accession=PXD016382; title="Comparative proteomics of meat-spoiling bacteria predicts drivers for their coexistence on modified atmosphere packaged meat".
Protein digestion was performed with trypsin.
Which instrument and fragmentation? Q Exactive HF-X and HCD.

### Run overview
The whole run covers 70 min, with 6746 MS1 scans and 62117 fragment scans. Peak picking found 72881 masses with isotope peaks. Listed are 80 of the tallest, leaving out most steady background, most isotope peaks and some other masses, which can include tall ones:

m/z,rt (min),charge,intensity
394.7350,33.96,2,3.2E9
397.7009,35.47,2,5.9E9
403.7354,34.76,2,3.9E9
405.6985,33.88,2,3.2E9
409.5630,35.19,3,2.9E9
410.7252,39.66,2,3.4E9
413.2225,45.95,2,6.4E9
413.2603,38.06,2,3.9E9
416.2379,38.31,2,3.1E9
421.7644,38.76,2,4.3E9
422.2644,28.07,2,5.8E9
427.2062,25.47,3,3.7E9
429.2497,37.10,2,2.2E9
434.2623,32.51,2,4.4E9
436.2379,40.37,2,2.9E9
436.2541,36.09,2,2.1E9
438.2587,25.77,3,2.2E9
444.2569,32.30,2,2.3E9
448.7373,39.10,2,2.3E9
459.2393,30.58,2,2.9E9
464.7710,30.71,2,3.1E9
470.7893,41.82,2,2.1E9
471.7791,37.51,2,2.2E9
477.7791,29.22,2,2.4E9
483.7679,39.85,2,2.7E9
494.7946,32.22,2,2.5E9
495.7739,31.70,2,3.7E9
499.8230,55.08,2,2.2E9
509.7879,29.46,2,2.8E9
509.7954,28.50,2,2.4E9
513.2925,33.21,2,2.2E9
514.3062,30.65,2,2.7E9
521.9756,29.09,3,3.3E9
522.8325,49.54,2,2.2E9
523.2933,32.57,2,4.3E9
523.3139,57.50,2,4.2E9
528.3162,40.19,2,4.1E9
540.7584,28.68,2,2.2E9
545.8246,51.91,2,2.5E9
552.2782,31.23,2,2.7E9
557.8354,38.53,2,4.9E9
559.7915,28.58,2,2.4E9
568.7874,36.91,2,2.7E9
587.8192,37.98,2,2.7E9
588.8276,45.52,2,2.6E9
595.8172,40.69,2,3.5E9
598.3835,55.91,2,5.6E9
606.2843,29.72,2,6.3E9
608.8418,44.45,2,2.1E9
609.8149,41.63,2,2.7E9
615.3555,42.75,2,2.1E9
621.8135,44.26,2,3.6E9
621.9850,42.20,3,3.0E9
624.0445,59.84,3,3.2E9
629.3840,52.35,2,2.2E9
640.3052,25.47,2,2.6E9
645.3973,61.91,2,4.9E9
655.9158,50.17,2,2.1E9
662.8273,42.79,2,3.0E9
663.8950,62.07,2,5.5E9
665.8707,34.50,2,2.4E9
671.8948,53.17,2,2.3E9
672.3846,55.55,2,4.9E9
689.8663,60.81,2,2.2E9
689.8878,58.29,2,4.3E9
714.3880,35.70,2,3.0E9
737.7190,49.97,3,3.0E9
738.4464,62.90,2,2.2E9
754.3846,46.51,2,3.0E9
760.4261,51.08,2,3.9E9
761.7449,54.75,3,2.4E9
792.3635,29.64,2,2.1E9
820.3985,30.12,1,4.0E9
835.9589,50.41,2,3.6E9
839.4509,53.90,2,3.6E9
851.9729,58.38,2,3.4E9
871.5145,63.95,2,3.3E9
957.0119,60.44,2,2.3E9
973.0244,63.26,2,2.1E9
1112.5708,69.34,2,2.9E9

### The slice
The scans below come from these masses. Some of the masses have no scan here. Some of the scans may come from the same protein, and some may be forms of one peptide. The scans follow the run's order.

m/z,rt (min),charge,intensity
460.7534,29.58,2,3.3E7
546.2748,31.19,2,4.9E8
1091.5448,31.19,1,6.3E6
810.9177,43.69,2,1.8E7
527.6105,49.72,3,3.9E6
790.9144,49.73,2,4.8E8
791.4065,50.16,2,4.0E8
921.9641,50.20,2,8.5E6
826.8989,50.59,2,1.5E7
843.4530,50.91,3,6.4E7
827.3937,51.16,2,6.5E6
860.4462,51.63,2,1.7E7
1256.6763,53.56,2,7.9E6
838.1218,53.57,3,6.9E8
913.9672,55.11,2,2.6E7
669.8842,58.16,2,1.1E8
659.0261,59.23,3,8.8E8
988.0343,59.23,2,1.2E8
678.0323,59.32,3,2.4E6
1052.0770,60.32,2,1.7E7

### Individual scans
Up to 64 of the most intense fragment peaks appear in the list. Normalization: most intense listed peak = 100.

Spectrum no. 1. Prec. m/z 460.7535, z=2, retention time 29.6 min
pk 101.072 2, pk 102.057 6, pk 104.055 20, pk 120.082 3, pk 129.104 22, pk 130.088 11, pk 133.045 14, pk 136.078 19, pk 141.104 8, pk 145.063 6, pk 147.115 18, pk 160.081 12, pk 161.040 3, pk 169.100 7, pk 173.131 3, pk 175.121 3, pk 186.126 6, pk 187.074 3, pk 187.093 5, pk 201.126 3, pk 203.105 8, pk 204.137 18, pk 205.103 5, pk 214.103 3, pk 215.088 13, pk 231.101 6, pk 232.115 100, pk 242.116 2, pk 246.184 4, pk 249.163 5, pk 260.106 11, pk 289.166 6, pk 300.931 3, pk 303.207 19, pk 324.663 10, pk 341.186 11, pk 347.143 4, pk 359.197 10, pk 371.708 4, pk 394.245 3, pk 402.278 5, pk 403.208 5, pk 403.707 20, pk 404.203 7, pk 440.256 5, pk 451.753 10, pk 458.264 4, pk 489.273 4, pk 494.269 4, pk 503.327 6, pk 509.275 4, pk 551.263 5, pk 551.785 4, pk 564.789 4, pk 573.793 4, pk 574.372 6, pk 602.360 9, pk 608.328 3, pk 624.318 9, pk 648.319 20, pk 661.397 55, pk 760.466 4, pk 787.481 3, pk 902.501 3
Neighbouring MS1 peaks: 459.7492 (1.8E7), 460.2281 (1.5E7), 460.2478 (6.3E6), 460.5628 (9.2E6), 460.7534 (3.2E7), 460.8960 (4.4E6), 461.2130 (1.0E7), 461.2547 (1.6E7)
Proposed peptides:
1. C[+57.0215]VSATVVGK: 99%
Labelled peaks: {"147.115": "y1", "204.137": "y2", "303.207": "y3", "402.278": "y4", "503.327": "y5", "661.397": "y7", "760.466": "y8", "260.106": "b2", "347.143": "b3", "129.104": "y1-H2O", "130.088": "y1-NH3", "186.126": "y2-H2O", "133.045": "a1", "232.115": "a2", "173.131": "TV-CO internal", "201.126": "TV internal", "359.197": "VSAT internal"}

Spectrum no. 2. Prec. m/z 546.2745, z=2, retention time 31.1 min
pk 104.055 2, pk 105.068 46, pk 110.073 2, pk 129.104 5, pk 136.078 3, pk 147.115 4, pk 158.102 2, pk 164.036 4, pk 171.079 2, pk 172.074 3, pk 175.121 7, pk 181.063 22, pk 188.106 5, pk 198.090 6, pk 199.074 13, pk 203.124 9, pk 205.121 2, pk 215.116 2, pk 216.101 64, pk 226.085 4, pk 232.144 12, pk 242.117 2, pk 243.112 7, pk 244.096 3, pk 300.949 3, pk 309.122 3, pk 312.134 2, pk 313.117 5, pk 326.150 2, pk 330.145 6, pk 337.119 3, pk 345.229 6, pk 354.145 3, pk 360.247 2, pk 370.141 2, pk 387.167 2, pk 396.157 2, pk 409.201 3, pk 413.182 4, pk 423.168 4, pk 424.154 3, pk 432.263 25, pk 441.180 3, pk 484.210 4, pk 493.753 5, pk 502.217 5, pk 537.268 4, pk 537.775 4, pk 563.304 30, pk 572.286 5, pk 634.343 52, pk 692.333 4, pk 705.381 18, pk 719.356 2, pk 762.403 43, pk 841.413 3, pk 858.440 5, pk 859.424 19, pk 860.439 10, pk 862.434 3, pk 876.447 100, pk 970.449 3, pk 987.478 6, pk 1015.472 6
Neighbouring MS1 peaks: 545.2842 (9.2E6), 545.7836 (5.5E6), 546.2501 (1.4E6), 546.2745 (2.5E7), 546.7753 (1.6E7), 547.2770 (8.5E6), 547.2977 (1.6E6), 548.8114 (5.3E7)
Proposed peptides:
1. SQNGAAMSIGR: 99%
Labelled peaks: {"175.121": "y1", "232.144": "y2", "345.229": "y3", "432.263": "y4", "563.304": "y5", "634.343": "y6", "705.381": "y7", "762.403": "y8", "876.447": "y9", "216.101": "b2", "330.145": "b3", "387.167": "b4", "215.116": "y2-NH3", "858.440": "y9-H2O", "859.424": "y9-NH3", "987.478": "y10-NH3", "493.753": "y10-H2O++", "198.090": "b2-H2O", "199.074": "b2-NH3", "312.134": "b3-H2O", "313.117": "b3-NH3", "370.141": "b4-NH3", "441.180": "b5-NH3", "188.106": "a2", "537.268": "p-H2O++", "172.074": "NG internal", "243.112": "QN internal", "104.055": "immonium M"}

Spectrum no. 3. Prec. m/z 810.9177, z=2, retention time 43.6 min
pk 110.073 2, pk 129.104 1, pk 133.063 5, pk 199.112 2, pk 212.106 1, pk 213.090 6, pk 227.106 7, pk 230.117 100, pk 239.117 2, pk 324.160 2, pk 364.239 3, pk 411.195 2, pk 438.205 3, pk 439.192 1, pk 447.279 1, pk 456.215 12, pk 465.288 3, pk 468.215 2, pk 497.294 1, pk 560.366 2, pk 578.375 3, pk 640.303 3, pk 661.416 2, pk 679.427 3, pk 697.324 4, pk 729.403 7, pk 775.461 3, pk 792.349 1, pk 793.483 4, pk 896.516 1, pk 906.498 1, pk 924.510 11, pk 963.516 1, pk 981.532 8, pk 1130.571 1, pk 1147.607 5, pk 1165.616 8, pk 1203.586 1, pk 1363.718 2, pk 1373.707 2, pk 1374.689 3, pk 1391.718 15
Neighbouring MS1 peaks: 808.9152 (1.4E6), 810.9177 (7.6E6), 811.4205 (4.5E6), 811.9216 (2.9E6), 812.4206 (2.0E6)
Proposed peptides:
1. ILHTLTNMGPSPEPN: 99%
Labelled peaks: {"133.063": "y1", "230.117": "y2", "456.215": "y4", "640.303": "y6", "697.324": "y7", "364.239": "b3", "465.288": "b4", "578.375": "b5", "679.427": "b6", "924.510": "b8", "981.532": "b9", "1165.616": "b11", "1391.718": "b13", "212.106": "y2-H2O", "213.090": "y2-NH3", "438.205": "y4-H2O", "439.192": "y4-NH3", "447.279": "b4-H2O", "560.366": "b5-H2O", "661.416": "b6-H2O", "775.461": "b7-H2O", "906.498": "b8-H2O", "963.516": "b9-H2O", "1147.607": "b11-H2O", "1373.707": "b13-H2O", "1374.689": "b13-NH3", "896.516": "a8", "1363.718": "a13", "199.112": "PE-CO internal", "227.106": "PE internal", "239.117": "HT internal", "324.160": "PEP internal", "411.195": "PSPE internal", "110.073": "immonium H"}

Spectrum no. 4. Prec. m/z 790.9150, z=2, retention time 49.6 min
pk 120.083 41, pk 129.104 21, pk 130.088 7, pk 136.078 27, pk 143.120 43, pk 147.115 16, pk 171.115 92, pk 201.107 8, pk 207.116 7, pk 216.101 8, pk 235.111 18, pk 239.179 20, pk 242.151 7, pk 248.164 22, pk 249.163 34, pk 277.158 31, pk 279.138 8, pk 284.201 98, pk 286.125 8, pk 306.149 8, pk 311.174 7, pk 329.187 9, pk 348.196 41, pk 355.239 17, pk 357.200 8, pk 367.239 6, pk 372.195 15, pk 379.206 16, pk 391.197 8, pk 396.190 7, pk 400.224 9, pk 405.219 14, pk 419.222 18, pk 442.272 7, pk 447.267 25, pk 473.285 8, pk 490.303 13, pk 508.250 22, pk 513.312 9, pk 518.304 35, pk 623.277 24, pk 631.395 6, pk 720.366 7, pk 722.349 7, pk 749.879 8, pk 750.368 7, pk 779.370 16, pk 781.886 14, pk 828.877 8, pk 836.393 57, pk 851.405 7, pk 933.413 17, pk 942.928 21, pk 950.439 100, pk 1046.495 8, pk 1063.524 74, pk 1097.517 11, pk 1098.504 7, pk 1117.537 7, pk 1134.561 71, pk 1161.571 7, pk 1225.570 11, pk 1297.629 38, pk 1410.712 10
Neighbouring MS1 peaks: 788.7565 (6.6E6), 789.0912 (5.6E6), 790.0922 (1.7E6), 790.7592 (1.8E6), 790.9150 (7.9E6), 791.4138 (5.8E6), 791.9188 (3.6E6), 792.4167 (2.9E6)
Proposed peptides:
1. AVLYAINGGVDEMTK: 99%
Labelled peaks: {"147.115": "y1", "248.164": "y2", "379.206": "y3", "508.250": "y4", "623.277": "y5", "722.349": "y6", "779.370": "y7", "836.393": "y8", "950.439": "y9", "1063.524": "y10", "1134.561": "y11", "1297.629": "y12", "1410.712": "y13", "171.115": "b2", "284.201": "b3", "447.267": "b4", "518.304": "b5", "631.395": "b6", "129.104": "y1-H2O", "130.088": "y1-NH3", "933.413": "y9-NH3", "1046.495": "y10-NH3", "1117.537": "y11-NH3", "143.120": "a2", "207.116": "YA-CO internal", "235.111": "YA internal", "249.163": "LY-CO internal", "277.158": "LY internal", "348.196": "LYA internal", "136.078": "immonium Y"}
Further peaks fit a co-eluting peptide: QAGVGAM[+15.9949]VMSEISER, 2+, precursor 790.88. Ions: y3 391.197, y6 720.366, y7 851.405, y9 1097.517, y11 1225.570

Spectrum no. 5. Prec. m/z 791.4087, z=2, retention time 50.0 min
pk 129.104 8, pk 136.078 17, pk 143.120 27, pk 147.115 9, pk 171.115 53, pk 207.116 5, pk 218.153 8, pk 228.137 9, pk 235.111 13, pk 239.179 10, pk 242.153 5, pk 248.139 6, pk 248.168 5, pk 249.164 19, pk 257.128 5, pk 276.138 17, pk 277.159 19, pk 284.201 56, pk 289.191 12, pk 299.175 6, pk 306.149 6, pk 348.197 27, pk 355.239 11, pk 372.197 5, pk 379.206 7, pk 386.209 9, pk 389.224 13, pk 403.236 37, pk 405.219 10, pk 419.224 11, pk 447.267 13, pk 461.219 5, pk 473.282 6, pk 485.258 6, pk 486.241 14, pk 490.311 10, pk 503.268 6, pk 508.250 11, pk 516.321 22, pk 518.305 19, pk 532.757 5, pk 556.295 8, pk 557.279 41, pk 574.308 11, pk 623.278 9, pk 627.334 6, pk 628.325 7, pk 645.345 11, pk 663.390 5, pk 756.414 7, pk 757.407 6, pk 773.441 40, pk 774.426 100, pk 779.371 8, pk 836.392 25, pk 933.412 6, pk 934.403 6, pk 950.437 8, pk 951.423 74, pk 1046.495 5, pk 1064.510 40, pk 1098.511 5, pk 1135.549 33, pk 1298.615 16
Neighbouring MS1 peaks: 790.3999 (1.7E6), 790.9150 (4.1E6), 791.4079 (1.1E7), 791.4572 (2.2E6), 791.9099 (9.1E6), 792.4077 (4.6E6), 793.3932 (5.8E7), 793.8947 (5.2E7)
Against scan 4, this peptide measures about 0.99 Da heavier. Shared peaks include that scan's b4, b5, y1, y3, y4, y5, y7 and y8. Shifted by that mass: that scan's y9 to 951.423, y10 to 1064.510, y11 to 1135.549, y12 to 1298.615.
Proposed peptides:
1. AVLYAIN[+0.9840]GGVDEMTK: 99%
Labelled peaks: {"147.115": "y1", "379.206": "y3", "508.250": "y4", "623.278": "y5", "779.371": "y7", "836.392": "y8", "951.423": "y9", "1064.510": "y10", "532.757": "y10++", "1135.549": "y11", "1298.615": "y12", "171.115": "b2", "284.201": "b3", "447.267": "b4", "518.305": "b5", "129.104": "y1-H2O", "933.412": "y9-H2O", "934.403": "y9-NH3", "1046.495": "y10-H2O", "143.120": "a2", "490.311": "a5", "207.116": "YA-CO internal", "235.111": "YA internal", "249.164": "LY-CO internal", "277.159": "LY internal", "348.197": "LYA internal", "136.078": "immonium Y"}

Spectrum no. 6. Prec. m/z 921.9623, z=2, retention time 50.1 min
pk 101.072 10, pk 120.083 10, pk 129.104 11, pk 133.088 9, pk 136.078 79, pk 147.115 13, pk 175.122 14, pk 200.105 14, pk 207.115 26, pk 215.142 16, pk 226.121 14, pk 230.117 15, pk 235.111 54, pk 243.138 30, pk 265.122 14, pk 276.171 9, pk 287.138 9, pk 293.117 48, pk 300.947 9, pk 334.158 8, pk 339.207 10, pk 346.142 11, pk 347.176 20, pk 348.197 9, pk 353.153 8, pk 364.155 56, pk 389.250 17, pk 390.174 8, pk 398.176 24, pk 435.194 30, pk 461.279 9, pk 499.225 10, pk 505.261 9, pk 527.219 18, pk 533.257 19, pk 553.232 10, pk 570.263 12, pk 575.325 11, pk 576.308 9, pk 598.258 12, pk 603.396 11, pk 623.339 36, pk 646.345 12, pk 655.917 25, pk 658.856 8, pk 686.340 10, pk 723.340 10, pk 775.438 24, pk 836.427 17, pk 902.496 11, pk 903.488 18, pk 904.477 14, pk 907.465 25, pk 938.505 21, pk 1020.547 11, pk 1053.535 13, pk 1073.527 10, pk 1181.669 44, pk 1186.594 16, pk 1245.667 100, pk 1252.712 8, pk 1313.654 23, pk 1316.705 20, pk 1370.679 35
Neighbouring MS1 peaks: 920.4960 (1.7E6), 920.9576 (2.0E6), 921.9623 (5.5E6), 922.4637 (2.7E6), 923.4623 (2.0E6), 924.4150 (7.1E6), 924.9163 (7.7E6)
Proposed peptides:
1. YAYEAPQLALM[+15.9949]DSNLK: 99%
Labelled peaks: {"147.115": "y1", "461.279": "y4", "576.308": "y5", "723.340": "y6", "836.427": "y7", "907.465": "y8", "1020.547": "y9", "1245.667": "y11", "623.339": "y11++", "1316.705": "y12", "658.856": "y12++", "235.111": "b2", "398.176": "b3", "527.219": "b4", "598.258": "b5", "129.104": "y1-H2O", "1181.669": "y11-CH4SO", "1252.712": "y12-CH4SO", "207.115": "a2", "499.225": "a4", "570.263": "a5", "339.207": "PQL internal", "346.142": "AYE-H2O internal", "364.155": "AYE internal", "435.194": "AYEA internal", "101.072": "immonium Q", "136.078": "immonium Y"}
Further peaks fit a co-eluting peptide: IETQGPYDYGDTLLTR, 2+, precursor 921.46. Ions: y1 175.122, b2 243.138, y2 276.171, y7 775.438, y8 938.505, y9 1053.535, y11 1313.654, y12 1370.679

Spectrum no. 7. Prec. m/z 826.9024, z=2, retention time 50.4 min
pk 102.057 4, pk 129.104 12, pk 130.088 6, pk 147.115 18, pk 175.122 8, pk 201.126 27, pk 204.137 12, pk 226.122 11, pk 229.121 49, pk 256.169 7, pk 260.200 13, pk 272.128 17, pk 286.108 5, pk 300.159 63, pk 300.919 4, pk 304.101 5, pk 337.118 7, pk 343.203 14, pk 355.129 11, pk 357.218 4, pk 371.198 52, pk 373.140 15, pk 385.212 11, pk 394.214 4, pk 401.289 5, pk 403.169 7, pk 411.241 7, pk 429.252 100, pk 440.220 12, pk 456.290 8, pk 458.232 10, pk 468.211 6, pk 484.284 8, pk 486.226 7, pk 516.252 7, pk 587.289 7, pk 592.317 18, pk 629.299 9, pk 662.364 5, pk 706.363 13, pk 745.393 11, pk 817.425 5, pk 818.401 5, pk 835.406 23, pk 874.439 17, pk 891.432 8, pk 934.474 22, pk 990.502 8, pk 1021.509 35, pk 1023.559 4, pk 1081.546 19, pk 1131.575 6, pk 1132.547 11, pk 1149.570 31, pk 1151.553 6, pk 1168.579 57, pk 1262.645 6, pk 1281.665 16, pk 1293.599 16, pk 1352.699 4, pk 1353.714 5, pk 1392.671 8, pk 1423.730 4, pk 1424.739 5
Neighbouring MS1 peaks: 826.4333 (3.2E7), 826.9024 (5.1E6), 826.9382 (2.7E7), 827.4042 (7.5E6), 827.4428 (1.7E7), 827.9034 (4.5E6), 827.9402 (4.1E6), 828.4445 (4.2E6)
Proposed peptides:
1. ESSSIQFENDDLLR: 99%
Labelled peaks: {"175.122": "y1", "401.289": "y3", "745.393": "y6", "874.439": "y7", "1021.509": "y8", "1149.570": "y9", "1262.645": "y10", "1132.547": "y9-NH3", "286.108": "b3-H2O", "373.140": "b4-H2O", "486.226": "b5-H2O", "102.057": "a1"}
Further peaks fit a co-eluting peptide: VEAAISFVENYPQGK, 2+, precursor 826.43. Ions: y1 147.115, y2 204.137, b2 229.121, b3 300.159, b4 371.198, y4 429.252, b5 484.284, y5 592.317, y6 706.363, y7 835.406, y8 934.474, y9 1081.546, y10 1168.579, y11 1281.665, y12 1352.699

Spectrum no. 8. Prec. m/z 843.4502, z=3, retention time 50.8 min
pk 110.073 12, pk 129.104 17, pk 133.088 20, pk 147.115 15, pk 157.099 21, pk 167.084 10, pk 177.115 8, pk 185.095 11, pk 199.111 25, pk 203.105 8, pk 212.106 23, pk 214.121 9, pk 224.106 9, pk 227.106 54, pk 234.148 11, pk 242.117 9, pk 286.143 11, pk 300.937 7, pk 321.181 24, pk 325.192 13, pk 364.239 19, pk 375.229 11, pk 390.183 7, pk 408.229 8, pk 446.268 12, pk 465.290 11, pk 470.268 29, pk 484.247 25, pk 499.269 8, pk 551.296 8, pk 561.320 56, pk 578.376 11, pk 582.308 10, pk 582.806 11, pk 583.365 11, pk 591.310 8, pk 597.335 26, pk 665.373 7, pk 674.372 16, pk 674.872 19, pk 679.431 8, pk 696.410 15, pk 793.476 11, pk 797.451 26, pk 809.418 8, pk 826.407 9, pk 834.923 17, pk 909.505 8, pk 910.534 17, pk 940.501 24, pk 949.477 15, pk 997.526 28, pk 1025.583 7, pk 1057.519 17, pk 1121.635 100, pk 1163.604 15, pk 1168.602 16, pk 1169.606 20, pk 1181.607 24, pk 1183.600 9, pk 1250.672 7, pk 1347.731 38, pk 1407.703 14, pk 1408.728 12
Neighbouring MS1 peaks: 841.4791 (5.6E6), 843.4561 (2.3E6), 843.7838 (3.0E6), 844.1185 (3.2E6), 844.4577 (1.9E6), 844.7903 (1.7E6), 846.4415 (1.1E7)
Compared with scan 3, the neutral mass is about 907.51 Da heavier. The peaks in common include scan 3's b3, b4, b5 and b6.
Proposed peptides:
1. ILHTLTNM[+15.9949]GPSPEPNLTVLYSSK: 99%
Labelled peaks: {"147.115": "y1", "234.148": "y2", "321.181": "y3", "484.247": "y4", "597.335": "y5", "696.410": "y6", "797.451": "y7", "910.534": "y8", "1121.635": "y10", "561.320": "y10++", "1250.672": "y11", "1347.731": "y12", "674.372": "y12++", "364.239": "b3", "465.290": "b4", "578.376": "b5", "679.431": "b6", "793.476": "b7", "940.501": "b8", "997.526": "b9", "499.269": "b9++", "1181.607": "b11", "591.310": "b11++", "1407.703": "b13", "129.104": "y1-H2O", "665.373": "y12-H2O++", "1163.604": "b11-H2O", "582.308": "b11-H2O++", "157.099": "PS-CO internal", "167.084": "PS-H2O internal", "185.095": "PS internal", "199.111": "PE-CO internal", "212.106": "PN internal", "224.106": "GPS-H2O internal", "227.106": "PE internal", "242.117": "GPS internal", "325.192": "PNL internal", "110.073": "immonium H", "582.806": "b11-H2O++ M+1", "674.872": "y12++ M+1"}

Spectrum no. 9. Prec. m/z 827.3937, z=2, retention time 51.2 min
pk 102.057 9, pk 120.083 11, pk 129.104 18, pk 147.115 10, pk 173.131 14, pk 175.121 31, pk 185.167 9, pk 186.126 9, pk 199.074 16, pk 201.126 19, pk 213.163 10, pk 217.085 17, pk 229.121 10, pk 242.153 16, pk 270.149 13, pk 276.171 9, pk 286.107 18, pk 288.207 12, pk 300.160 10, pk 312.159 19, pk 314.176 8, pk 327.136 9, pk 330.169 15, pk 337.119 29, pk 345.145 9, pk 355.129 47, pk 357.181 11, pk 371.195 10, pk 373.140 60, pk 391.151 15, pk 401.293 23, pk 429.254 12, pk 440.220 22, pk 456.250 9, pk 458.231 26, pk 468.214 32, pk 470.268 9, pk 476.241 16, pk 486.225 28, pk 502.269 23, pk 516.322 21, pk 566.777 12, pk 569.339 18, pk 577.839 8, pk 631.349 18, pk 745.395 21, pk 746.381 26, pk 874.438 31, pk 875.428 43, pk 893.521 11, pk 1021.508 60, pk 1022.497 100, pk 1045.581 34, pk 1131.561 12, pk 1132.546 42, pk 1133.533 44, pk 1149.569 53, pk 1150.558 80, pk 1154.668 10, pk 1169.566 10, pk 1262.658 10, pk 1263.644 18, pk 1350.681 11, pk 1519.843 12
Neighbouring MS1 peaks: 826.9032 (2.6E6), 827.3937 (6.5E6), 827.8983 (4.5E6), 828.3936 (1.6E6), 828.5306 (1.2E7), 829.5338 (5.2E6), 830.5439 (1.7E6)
Relative to scan 7, the neutral mass is about 0.98 Da heavier. The peaks in common include scan 7's y1 and y3. Shifted by that mass: scan 7's y6 to 746.381, y7 to 875.428, y8 to 1022.497, y9 to 1150.558, y10 to 1263.644.
Proposed peptides:
1. ESSSIQFEN[+0.9840]DDLLR: 90%
Labelled peaks: {"175.121": "y1", "288.207": "y2", "401.293": "y3", "516.322": "y4", "631.349": "y5", "746.381": "y6", "875.428": "y7", "1022.497": "y8", "1150.558": "y9", "1263.644": "y10", "1350.681": "y11", "217.085": "b2", "391.151": "b4", "1132.546": "y9-H2O", "1133.533": "y9-NH3", "566.777": "y9-H2O++", "199.074": "b2-H2O", "286.107": "b3-H2O", "373.140": "b4-H2O", "486.225": "b5-H2O", "102.057": "a1", "173.131": "SI-CO internal", "201.126": "SI internal", "229.121": "DL internal", "242.153": "IQ internal", "120.083": "immonium F"}

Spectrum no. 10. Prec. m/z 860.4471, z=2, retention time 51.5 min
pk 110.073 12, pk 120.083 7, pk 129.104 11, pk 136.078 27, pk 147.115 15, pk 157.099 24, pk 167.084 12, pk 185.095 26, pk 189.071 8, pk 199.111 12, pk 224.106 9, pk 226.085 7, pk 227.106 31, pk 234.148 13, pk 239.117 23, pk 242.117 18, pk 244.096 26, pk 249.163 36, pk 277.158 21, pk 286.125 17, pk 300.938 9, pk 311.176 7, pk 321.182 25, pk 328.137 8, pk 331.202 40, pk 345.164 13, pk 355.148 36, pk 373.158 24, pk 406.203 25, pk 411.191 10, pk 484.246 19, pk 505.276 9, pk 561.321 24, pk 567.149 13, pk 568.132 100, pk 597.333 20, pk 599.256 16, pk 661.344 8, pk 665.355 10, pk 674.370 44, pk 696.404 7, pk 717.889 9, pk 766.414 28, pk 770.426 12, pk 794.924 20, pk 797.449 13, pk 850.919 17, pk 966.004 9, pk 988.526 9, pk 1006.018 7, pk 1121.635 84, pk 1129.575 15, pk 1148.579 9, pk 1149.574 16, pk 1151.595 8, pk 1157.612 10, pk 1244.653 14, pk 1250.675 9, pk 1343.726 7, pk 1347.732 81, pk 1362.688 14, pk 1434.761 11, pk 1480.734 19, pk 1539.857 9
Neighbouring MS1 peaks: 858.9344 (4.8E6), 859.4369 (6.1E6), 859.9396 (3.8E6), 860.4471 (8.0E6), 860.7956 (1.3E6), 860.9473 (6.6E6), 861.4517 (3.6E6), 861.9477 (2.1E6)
Relative to scan 8, the neutral mass is about 808.45 Da lighter. Recurring here: scan 8's y5, y6, y7, y10, y10++, y11, y12 and y12++. Shifted by that mass: scan 8's b9 to 189.071 (b2 here), b11 to 373.158 (b4 here), b13 to 599.256 (b6 here).
Proposed peptides:
1. MGPSPEPNLTVLYSSK: 99%
Labelled peaks: {"147.115": "y1", "234.148": "y2", "321.182": "y3", "484.246": "y4", "597.333": "y5", "696.404": "y6", "797.449": "y7", "1121.635": "y10", "561.321": "y10++", "1250.675": "y11", "1347.732": "y12", "674.370": "y12++", "1434.761": "y13", "717.889": "y13++", "766.414": "y14++", "794.924": "y15++", "189.071": "b2", "286.125": "b3", "373.158": "b4", "599.256": "b6", "129.104": "y1-H2O", "355.148": "b4-H2O", "345.164": "a4", "157.099": "PS-CO internal", "167.084": "PS-H2O internal", "185.095": "PS internal", "199.111": "PE-CO internal", "224.106": "GPS-H2O internal", "227.106": "PE internal", "242.117": "GPS internal", "249.163": "LY-CO internal", "277.158": "LY internal", "411.191": "PSPE internal", "136.078": "immonium Y"}

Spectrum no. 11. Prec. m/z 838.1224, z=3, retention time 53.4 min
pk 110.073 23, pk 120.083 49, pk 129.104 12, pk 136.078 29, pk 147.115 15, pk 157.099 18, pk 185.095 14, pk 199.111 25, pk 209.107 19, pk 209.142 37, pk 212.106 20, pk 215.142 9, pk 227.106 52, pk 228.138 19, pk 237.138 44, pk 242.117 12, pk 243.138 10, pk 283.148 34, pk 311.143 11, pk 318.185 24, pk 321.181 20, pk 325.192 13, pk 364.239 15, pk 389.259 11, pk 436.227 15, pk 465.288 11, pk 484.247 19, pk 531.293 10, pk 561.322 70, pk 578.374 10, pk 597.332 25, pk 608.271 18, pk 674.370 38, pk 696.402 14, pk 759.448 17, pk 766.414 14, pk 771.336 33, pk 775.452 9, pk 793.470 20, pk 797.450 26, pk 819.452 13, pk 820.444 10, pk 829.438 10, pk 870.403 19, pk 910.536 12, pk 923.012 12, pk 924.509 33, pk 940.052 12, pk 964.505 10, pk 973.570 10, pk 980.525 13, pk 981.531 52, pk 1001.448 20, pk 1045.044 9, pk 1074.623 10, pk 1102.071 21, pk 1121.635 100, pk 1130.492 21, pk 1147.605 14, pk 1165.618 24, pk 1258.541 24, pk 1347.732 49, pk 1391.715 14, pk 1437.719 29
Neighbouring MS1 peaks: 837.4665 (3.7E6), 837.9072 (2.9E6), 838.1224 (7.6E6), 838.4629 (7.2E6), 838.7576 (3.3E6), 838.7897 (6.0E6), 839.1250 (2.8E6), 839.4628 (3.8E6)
Relative to scan 8, the neutral mass is about 15.98 Da lighter. Shared peaks include that scan's y5, y6, y7, y8, y10, y10++, y12 and y12++. Moved by the same mass: that scan's b8 to 924.509, b9 to 981.531, b11 to 1165.618, b13 to 1391.715.
Proposed peptides:
1. ILHTLTNMGPSPEPNLTVLYSSK: 99%
Labelled peaks: {"147.115": "y1", "321.181": "y3", "484.247": "y4", "597.332": "y5", "696.402": "y6", "797.450": "y7", "910.536": "y8", "1121.635": "y10", "561.322": "y10++", "1347.732": "y12", "674.370": "y12++", "766.414": "y14++", "364.239": "b3", "465.288": "b4", "578.374": "b5", "793.470": "b7", "924.509": "b8", "981.531": "b9", "1165.618": "b11", "1391.715": "b13", "129.104": "y1-H2O", "775.452": "b7-H2O", "964.505": "b9-NH3", "1147.605": "b11-H2O", "157.099": "PS-CO internal", "185.095": "PS internal", "199.111": "PE-CO internal", "212.106": "PN internal", "215.142": "TL internal", "227.106": "PE internal", "228.138": "NL internal", "242.117": "GPS internal", "325.192": "PNL internal", "110.073": "immonium H", "136.078": "immonium Y"}
Further peaks fit a co-eluting peptide: IGFVQEMVYGDSSSR, 2+, precursor 837.90. Ions: b3 318.185, y6 608.271, y7 771.336, y8 870.403, y9 1001.448, y10 1130.492

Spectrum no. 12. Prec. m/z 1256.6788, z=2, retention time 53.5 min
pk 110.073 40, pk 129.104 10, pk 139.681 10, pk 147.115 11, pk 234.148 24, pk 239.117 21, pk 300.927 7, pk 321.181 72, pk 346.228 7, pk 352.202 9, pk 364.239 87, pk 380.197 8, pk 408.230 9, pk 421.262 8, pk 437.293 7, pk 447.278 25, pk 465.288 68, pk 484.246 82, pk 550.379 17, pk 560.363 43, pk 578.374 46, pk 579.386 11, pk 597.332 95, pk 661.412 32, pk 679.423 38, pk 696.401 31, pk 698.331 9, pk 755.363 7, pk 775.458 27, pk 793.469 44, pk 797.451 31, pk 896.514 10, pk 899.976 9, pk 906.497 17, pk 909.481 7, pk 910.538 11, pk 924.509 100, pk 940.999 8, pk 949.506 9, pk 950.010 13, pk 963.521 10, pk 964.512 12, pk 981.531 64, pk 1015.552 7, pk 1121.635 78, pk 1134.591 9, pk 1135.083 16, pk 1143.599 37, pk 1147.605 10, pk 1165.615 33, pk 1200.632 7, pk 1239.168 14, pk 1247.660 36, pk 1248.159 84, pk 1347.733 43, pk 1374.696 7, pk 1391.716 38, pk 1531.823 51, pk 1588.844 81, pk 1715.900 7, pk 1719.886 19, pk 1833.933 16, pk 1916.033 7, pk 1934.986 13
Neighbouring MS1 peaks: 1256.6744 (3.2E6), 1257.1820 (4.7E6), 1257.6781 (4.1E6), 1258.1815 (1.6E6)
Same neutral mass as scan 11, at another charge and at about the same time. Shared peaks include that scan's y3, y4, y5, y6, y7, y8, y10 and y12.
Proposed peptides:
1. ILHTLTNMGPSPEPNLTVLYSSK: 99%
Labelled peaks: {"147.115": "y1", "234.148": "y2", "321.181": "y3", "484.246": "y4", "597.332": "y5", "696.401": "y6", "797.451": "y7", "910.538": "y8", "1121.635": "y10", "1347.733": "y12", "1531.823": "y14", "1588.844": "y15", "1719.886": "y16", "1833.933": "y17", "1934.986": "y18", "1143.599": "y21++", "364.239": "b3", "465.288": "b4", "578.374": "b5", "679.423": "b6", "793.469": "b7", "924.509": "b8", "981.531": "b9", "1165.615": "b11", "1391.716": "b13", "1715.900": "b16", "1916.033": "b18", "129.104": "y1-H2O", "1134.591": "y21-H2O++", "1135.083": "y21-NH3++", "346.228": "b3-H2O", "447.278": "b4-H2O", "560.363": "b5-H2O", "661.412": "b6-H2O", "775.458": "b7-H2O", "906.497": "b8-H2O", "963.521": "b9-H2O", "964.512": "b9-NH3", "1147.605": "b11-H2O", "1374.696": "b13-NH3", "899.976": "b17-H2O++", "949.506": "b18-H2O++", "437.293": "a4", "550.379": "a5", "896.514": "a8", "1247.660": "p-H2O++", "1248.159": "p-NH3++", "239.117": "HT internal", "352.202": "LHT internal", "110.073": "immonium H", "950.010": "b18-H2O++ M+1"}

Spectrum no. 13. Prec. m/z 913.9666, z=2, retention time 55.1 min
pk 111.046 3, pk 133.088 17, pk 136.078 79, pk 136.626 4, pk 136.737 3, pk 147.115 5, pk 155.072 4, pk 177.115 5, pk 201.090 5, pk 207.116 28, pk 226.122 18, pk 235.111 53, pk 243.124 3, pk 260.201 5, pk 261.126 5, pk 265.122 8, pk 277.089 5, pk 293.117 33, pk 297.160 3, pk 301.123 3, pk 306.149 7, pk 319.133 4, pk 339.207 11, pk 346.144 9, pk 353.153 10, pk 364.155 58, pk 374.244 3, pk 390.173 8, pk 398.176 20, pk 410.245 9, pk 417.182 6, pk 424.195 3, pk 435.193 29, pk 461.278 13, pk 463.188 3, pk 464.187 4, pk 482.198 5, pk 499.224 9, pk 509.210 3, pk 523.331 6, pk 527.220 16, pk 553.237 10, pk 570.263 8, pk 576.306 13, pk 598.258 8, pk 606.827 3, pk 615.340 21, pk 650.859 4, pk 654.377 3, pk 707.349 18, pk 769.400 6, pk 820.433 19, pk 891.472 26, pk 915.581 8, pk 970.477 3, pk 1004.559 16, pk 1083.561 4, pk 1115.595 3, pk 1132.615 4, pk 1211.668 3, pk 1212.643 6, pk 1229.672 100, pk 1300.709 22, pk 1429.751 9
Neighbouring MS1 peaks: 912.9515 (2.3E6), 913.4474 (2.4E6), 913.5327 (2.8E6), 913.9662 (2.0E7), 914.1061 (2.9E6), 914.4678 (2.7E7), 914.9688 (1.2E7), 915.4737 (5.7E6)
Compared with scan 6, this peptide measures about 15.99 Da lighter. Shared peaks include that scan's b2, b3, b4, b5, y1, y4 and y5. Moved by the same mass: that scan's y6 to 707.349, y7 to 820.433, y8 to 891.472, y9 to 1004.559, y11 to 1229.672.
Proposed peptides:
1. YAYEAPQLALMDSNLK: 99%
Labelled peaks: {"147.115": "y1", "260.201": "y2", "374.244": "y3", "461.278": "y4", "576.306": "y5", "707.349": "y6", "820.433": "y7", "891.472": "y8", "1004.559": "y9", "1132.615": "y10", "1229.672": "y11", "615.340": "y11++", "1300.709": "y12", "650.859": "y12++", "1429.751": "y13", "235.111": "b2", "398.176": "b3", "527.220": "b4", "598.258": "b5", "1115.595": "y10-NH3", "1211.668": "y11-H2O", "1212.643": "y11-NH3", "606.827": "y11-NH3++", "509.210": "b4-H2O", "207.116": "a2", "499.224": "a4", "570.263": "a5", "201.090": "EA internal", "226.122": "PQ internal", "265.122": "YE-CO internal", "293.117": "YE internal", "297.160": "APQ internal", "339.207": "PQL internal", "346.144": "AYE-H2O internal", "364.155": "AYE internal", "410.245": "APQL internal", "435.193": "AYEA internal", "523.331": "PQLAL internal", "654.377": "PQLALM internal", "136.078": "immonium Y"}

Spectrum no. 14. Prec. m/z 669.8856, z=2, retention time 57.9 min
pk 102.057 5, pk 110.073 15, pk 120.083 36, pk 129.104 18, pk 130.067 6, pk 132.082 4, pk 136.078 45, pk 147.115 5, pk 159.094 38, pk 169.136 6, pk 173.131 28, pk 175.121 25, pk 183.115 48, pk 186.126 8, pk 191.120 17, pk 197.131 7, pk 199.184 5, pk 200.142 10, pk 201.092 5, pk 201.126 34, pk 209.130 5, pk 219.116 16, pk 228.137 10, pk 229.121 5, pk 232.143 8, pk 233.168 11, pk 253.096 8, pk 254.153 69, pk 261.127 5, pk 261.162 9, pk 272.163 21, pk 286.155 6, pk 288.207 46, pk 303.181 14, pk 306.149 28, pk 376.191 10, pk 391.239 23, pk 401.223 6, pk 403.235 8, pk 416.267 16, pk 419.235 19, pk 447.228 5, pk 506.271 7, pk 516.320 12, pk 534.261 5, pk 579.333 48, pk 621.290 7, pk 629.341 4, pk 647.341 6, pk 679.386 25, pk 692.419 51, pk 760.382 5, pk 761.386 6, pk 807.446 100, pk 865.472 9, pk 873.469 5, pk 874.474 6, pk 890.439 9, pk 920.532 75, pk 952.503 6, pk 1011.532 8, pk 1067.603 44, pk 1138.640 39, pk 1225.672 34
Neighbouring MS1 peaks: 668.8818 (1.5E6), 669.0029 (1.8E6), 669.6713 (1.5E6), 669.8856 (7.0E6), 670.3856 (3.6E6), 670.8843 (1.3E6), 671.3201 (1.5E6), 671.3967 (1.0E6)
Proposed peptides:
1. ISAFLDIYIQR: 99%
Labelled peaks: {"175.121": "y1", "303.181": "y2", "416.267": "y3", "579.333": "y4", "692.419": "y5", "807.446": "y6", "920.532": "y7", "1067.603": "y8", "1138.640": "y9", "1225.672": "y10", "201.126": "b2", "272.163": "b3", "419.235": "b4", "286.155": "y2-NH3", "183.115": "b2-H2O", "254.153": "b3-H2O", "401.223": "b4-H2O", "629.341": "b6-H2O", "173.131": "a2", "391.239": "a4", "191.120": "AF-CO internal", "219.116": "AF internal", "229.121": "LD internal", "233.168": "FL-CO internal", "261.162": "FL internal", "306.149": "SAF internal", "376.191": "FLD internal", "447.228": "AFLD internal", "120.083": "immonium F", "136.078": "immonium Y"}

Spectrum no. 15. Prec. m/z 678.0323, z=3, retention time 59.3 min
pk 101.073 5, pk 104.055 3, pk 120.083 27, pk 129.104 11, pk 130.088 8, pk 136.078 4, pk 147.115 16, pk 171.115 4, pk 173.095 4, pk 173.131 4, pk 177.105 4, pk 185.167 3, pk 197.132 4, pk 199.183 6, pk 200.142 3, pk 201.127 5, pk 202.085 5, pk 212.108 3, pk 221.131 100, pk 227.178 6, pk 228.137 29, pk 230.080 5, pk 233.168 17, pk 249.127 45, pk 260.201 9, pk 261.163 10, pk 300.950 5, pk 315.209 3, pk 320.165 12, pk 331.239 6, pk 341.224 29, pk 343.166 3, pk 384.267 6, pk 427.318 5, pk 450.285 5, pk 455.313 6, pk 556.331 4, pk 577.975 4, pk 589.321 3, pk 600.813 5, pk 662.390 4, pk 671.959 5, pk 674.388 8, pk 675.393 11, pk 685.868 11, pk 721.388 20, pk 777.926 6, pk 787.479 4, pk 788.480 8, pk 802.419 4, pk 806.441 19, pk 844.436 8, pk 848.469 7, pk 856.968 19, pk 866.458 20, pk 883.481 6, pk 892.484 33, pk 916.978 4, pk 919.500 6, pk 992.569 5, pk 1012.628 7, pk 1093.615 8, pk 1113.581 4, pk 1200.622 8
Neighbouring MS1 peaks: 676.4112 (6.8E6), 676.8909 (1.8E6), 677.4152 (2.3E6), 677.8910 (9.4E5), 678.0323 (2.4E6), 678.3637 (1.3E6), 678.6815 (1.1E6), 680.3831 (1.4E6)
Proposed peptides:
1. TFATGIAGISH[+57.0215]AADSLMAIK: 75%
Labelled peaks: {"147.115": "y1", "260.201": "y2", "331.239": "y3", "848.469": "y8", "1200.622": "y11", "600.813": "y11++", "685.868": "y13++", "721.388": "y14++", "777.926": "y15++", "806.441": "y16++", "856.968": "y17++", "892.484": "y18++", "249.127": "b2", "320.165": "b3", "919.500": "b10", "1113.581": "b11", "129.104": "y1-H2O", "130.088": "y1-NH3", "883.481": "y18-H2O++", "221.131": "a2", "171.115": "GI internal", "173.095": "AT internal", "173.131": "IS-CO internal", "201.127": "IS internal", "104.055": "immonium M", "120.083": "immonium F"}

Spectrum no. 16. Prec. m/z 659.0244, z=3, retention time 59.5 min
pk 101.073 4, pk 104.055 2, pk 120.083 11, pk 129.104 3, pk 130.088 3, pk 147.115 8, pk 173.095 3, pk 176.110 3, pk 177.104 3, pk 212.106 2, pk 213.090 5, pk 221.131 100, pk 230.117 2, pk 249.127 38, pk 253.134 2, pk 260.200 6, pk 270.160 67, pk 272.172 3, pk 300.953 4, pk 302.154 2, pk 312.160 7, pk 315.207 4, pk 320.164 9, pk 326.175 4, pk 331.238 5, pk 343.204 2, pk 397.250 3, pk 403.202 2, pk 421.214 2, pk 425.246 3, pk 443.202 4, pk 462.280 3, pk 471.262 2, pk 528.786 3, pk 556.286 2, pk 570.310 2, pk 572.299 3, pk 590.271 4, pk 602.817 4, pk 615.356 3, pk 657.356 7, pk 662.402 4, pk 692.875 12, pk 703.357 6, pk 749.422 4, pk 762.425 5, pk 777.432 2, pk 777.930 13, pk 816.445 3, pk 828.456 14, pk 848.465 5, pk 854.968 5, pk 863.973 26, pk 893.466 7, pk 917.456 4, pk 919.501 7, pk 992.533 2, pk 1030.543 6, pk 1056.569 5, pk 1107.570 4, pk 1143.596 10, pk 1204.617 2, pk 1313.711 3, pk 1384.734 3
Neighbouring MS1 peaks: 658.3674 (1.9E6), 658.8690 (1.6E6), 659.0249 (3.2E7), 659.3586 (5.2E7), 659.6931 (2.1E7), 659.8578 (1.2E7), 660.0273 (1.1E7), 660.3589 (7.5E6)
Proposed peptides:
1. TFATGIAGISHAADSLMAIK: 99%
Labelled peaks: {"147.115": "y1", "260.200": "y2", "331.238": "y3", "462.280": "y4", "662.402": "y6", "777.432": "y7", "848.465": "y8", "1056.569": "y10", "1143.596": "y11", "572.299": "y11++", "1313.711": "y13", "657.356": "y13++", "1384.734": "y14", "692.875": "y14++", "749.422": "y15++", "777.930": "y16++", "828.456": "y17++", "863.973": "y18++", "249.127": "b2", "320.164": "b3", "421.214": "b4", "919.501": "b10", "528.786": "b11++", "129.104": "y1-H2O", "130.088": "y1-NH3", "854.968": "y18-H2O++", "302.154": "b3-H2O", "403.202": "b4-H2O", "221.131": "a2", "173.095": "AT internal", "212.106": "ATG-H2O internal", "230.117": "ATG internal", "343.204": "ATGI internal", "104.055": "immonium M", "120.083": "immonium F"}

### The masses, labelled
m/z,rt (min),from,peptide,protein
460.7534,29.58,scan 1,C[+57.0215]VSATVVGK,pflB
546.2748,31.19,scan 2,SQNGAAMSIGR,pflB
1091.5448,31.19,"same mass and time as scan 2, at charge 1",SQNGAAMSIGR,pflB
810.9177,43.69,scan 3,ILHTLTNMGPSPEPN,pflB
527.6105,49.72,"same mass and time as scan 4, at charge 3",AVLYAINGGVDEMTK,pflB
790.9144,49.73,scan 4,AVLYAINGGVDEMTK,pflB
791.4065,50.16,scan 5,AVLYAIN[+0.9840]GGVDEMTK,pflB
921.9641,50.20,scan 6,YAYEAPQLALM[+15.9949]DSNLK,pflB
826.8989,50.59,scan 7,ESSSIQFENDDLLR,pflB
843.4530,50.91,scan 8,ILHTLTNM[+15.9949]GPSPEPNLTVLYSSK,pflB
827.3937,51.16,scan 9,ESSSIQFEN[+0.9840]DDLLR,pflB
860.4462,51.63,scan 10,MGPSPEPNLTVLYSSK,pflB
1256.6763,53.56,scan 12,ILHTLTNMGPSPEPNLTVLYSSK,pflB
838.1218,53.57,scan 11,ILHTLTNMGPSPEPNLTVLYSSK,pflB
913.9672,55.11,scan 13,YAYEAPQLALMDSNLK,pflB
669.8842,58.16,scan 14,ISAFLDIYIQR,pflB
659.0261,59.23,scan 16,TFATGIAGISHAADSLMAIK,pflB
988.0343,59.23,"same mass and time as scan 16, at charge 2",TFATGIAGISHAADSLMAIK,pflB
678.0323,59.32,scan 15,TFATGIAGISH[+57.0215]AADSLMAIK (uncertain),"pflB, if the peptide is right"
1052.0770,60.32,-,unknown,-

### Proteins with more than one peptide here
- Scans 1, 2, 3, 4, 5, 6, 7, 8, 9, 10, 11, 12, 13, 14 and 16: 10 peptides of Formate acetyltransferase (pflB, A0A2R8A076). These scans cover residues 257-278, 345-367, 382-395, 408-416, 430-444, 493-508 and 510-529 of its 748 residues. Scan 15 may belong here too.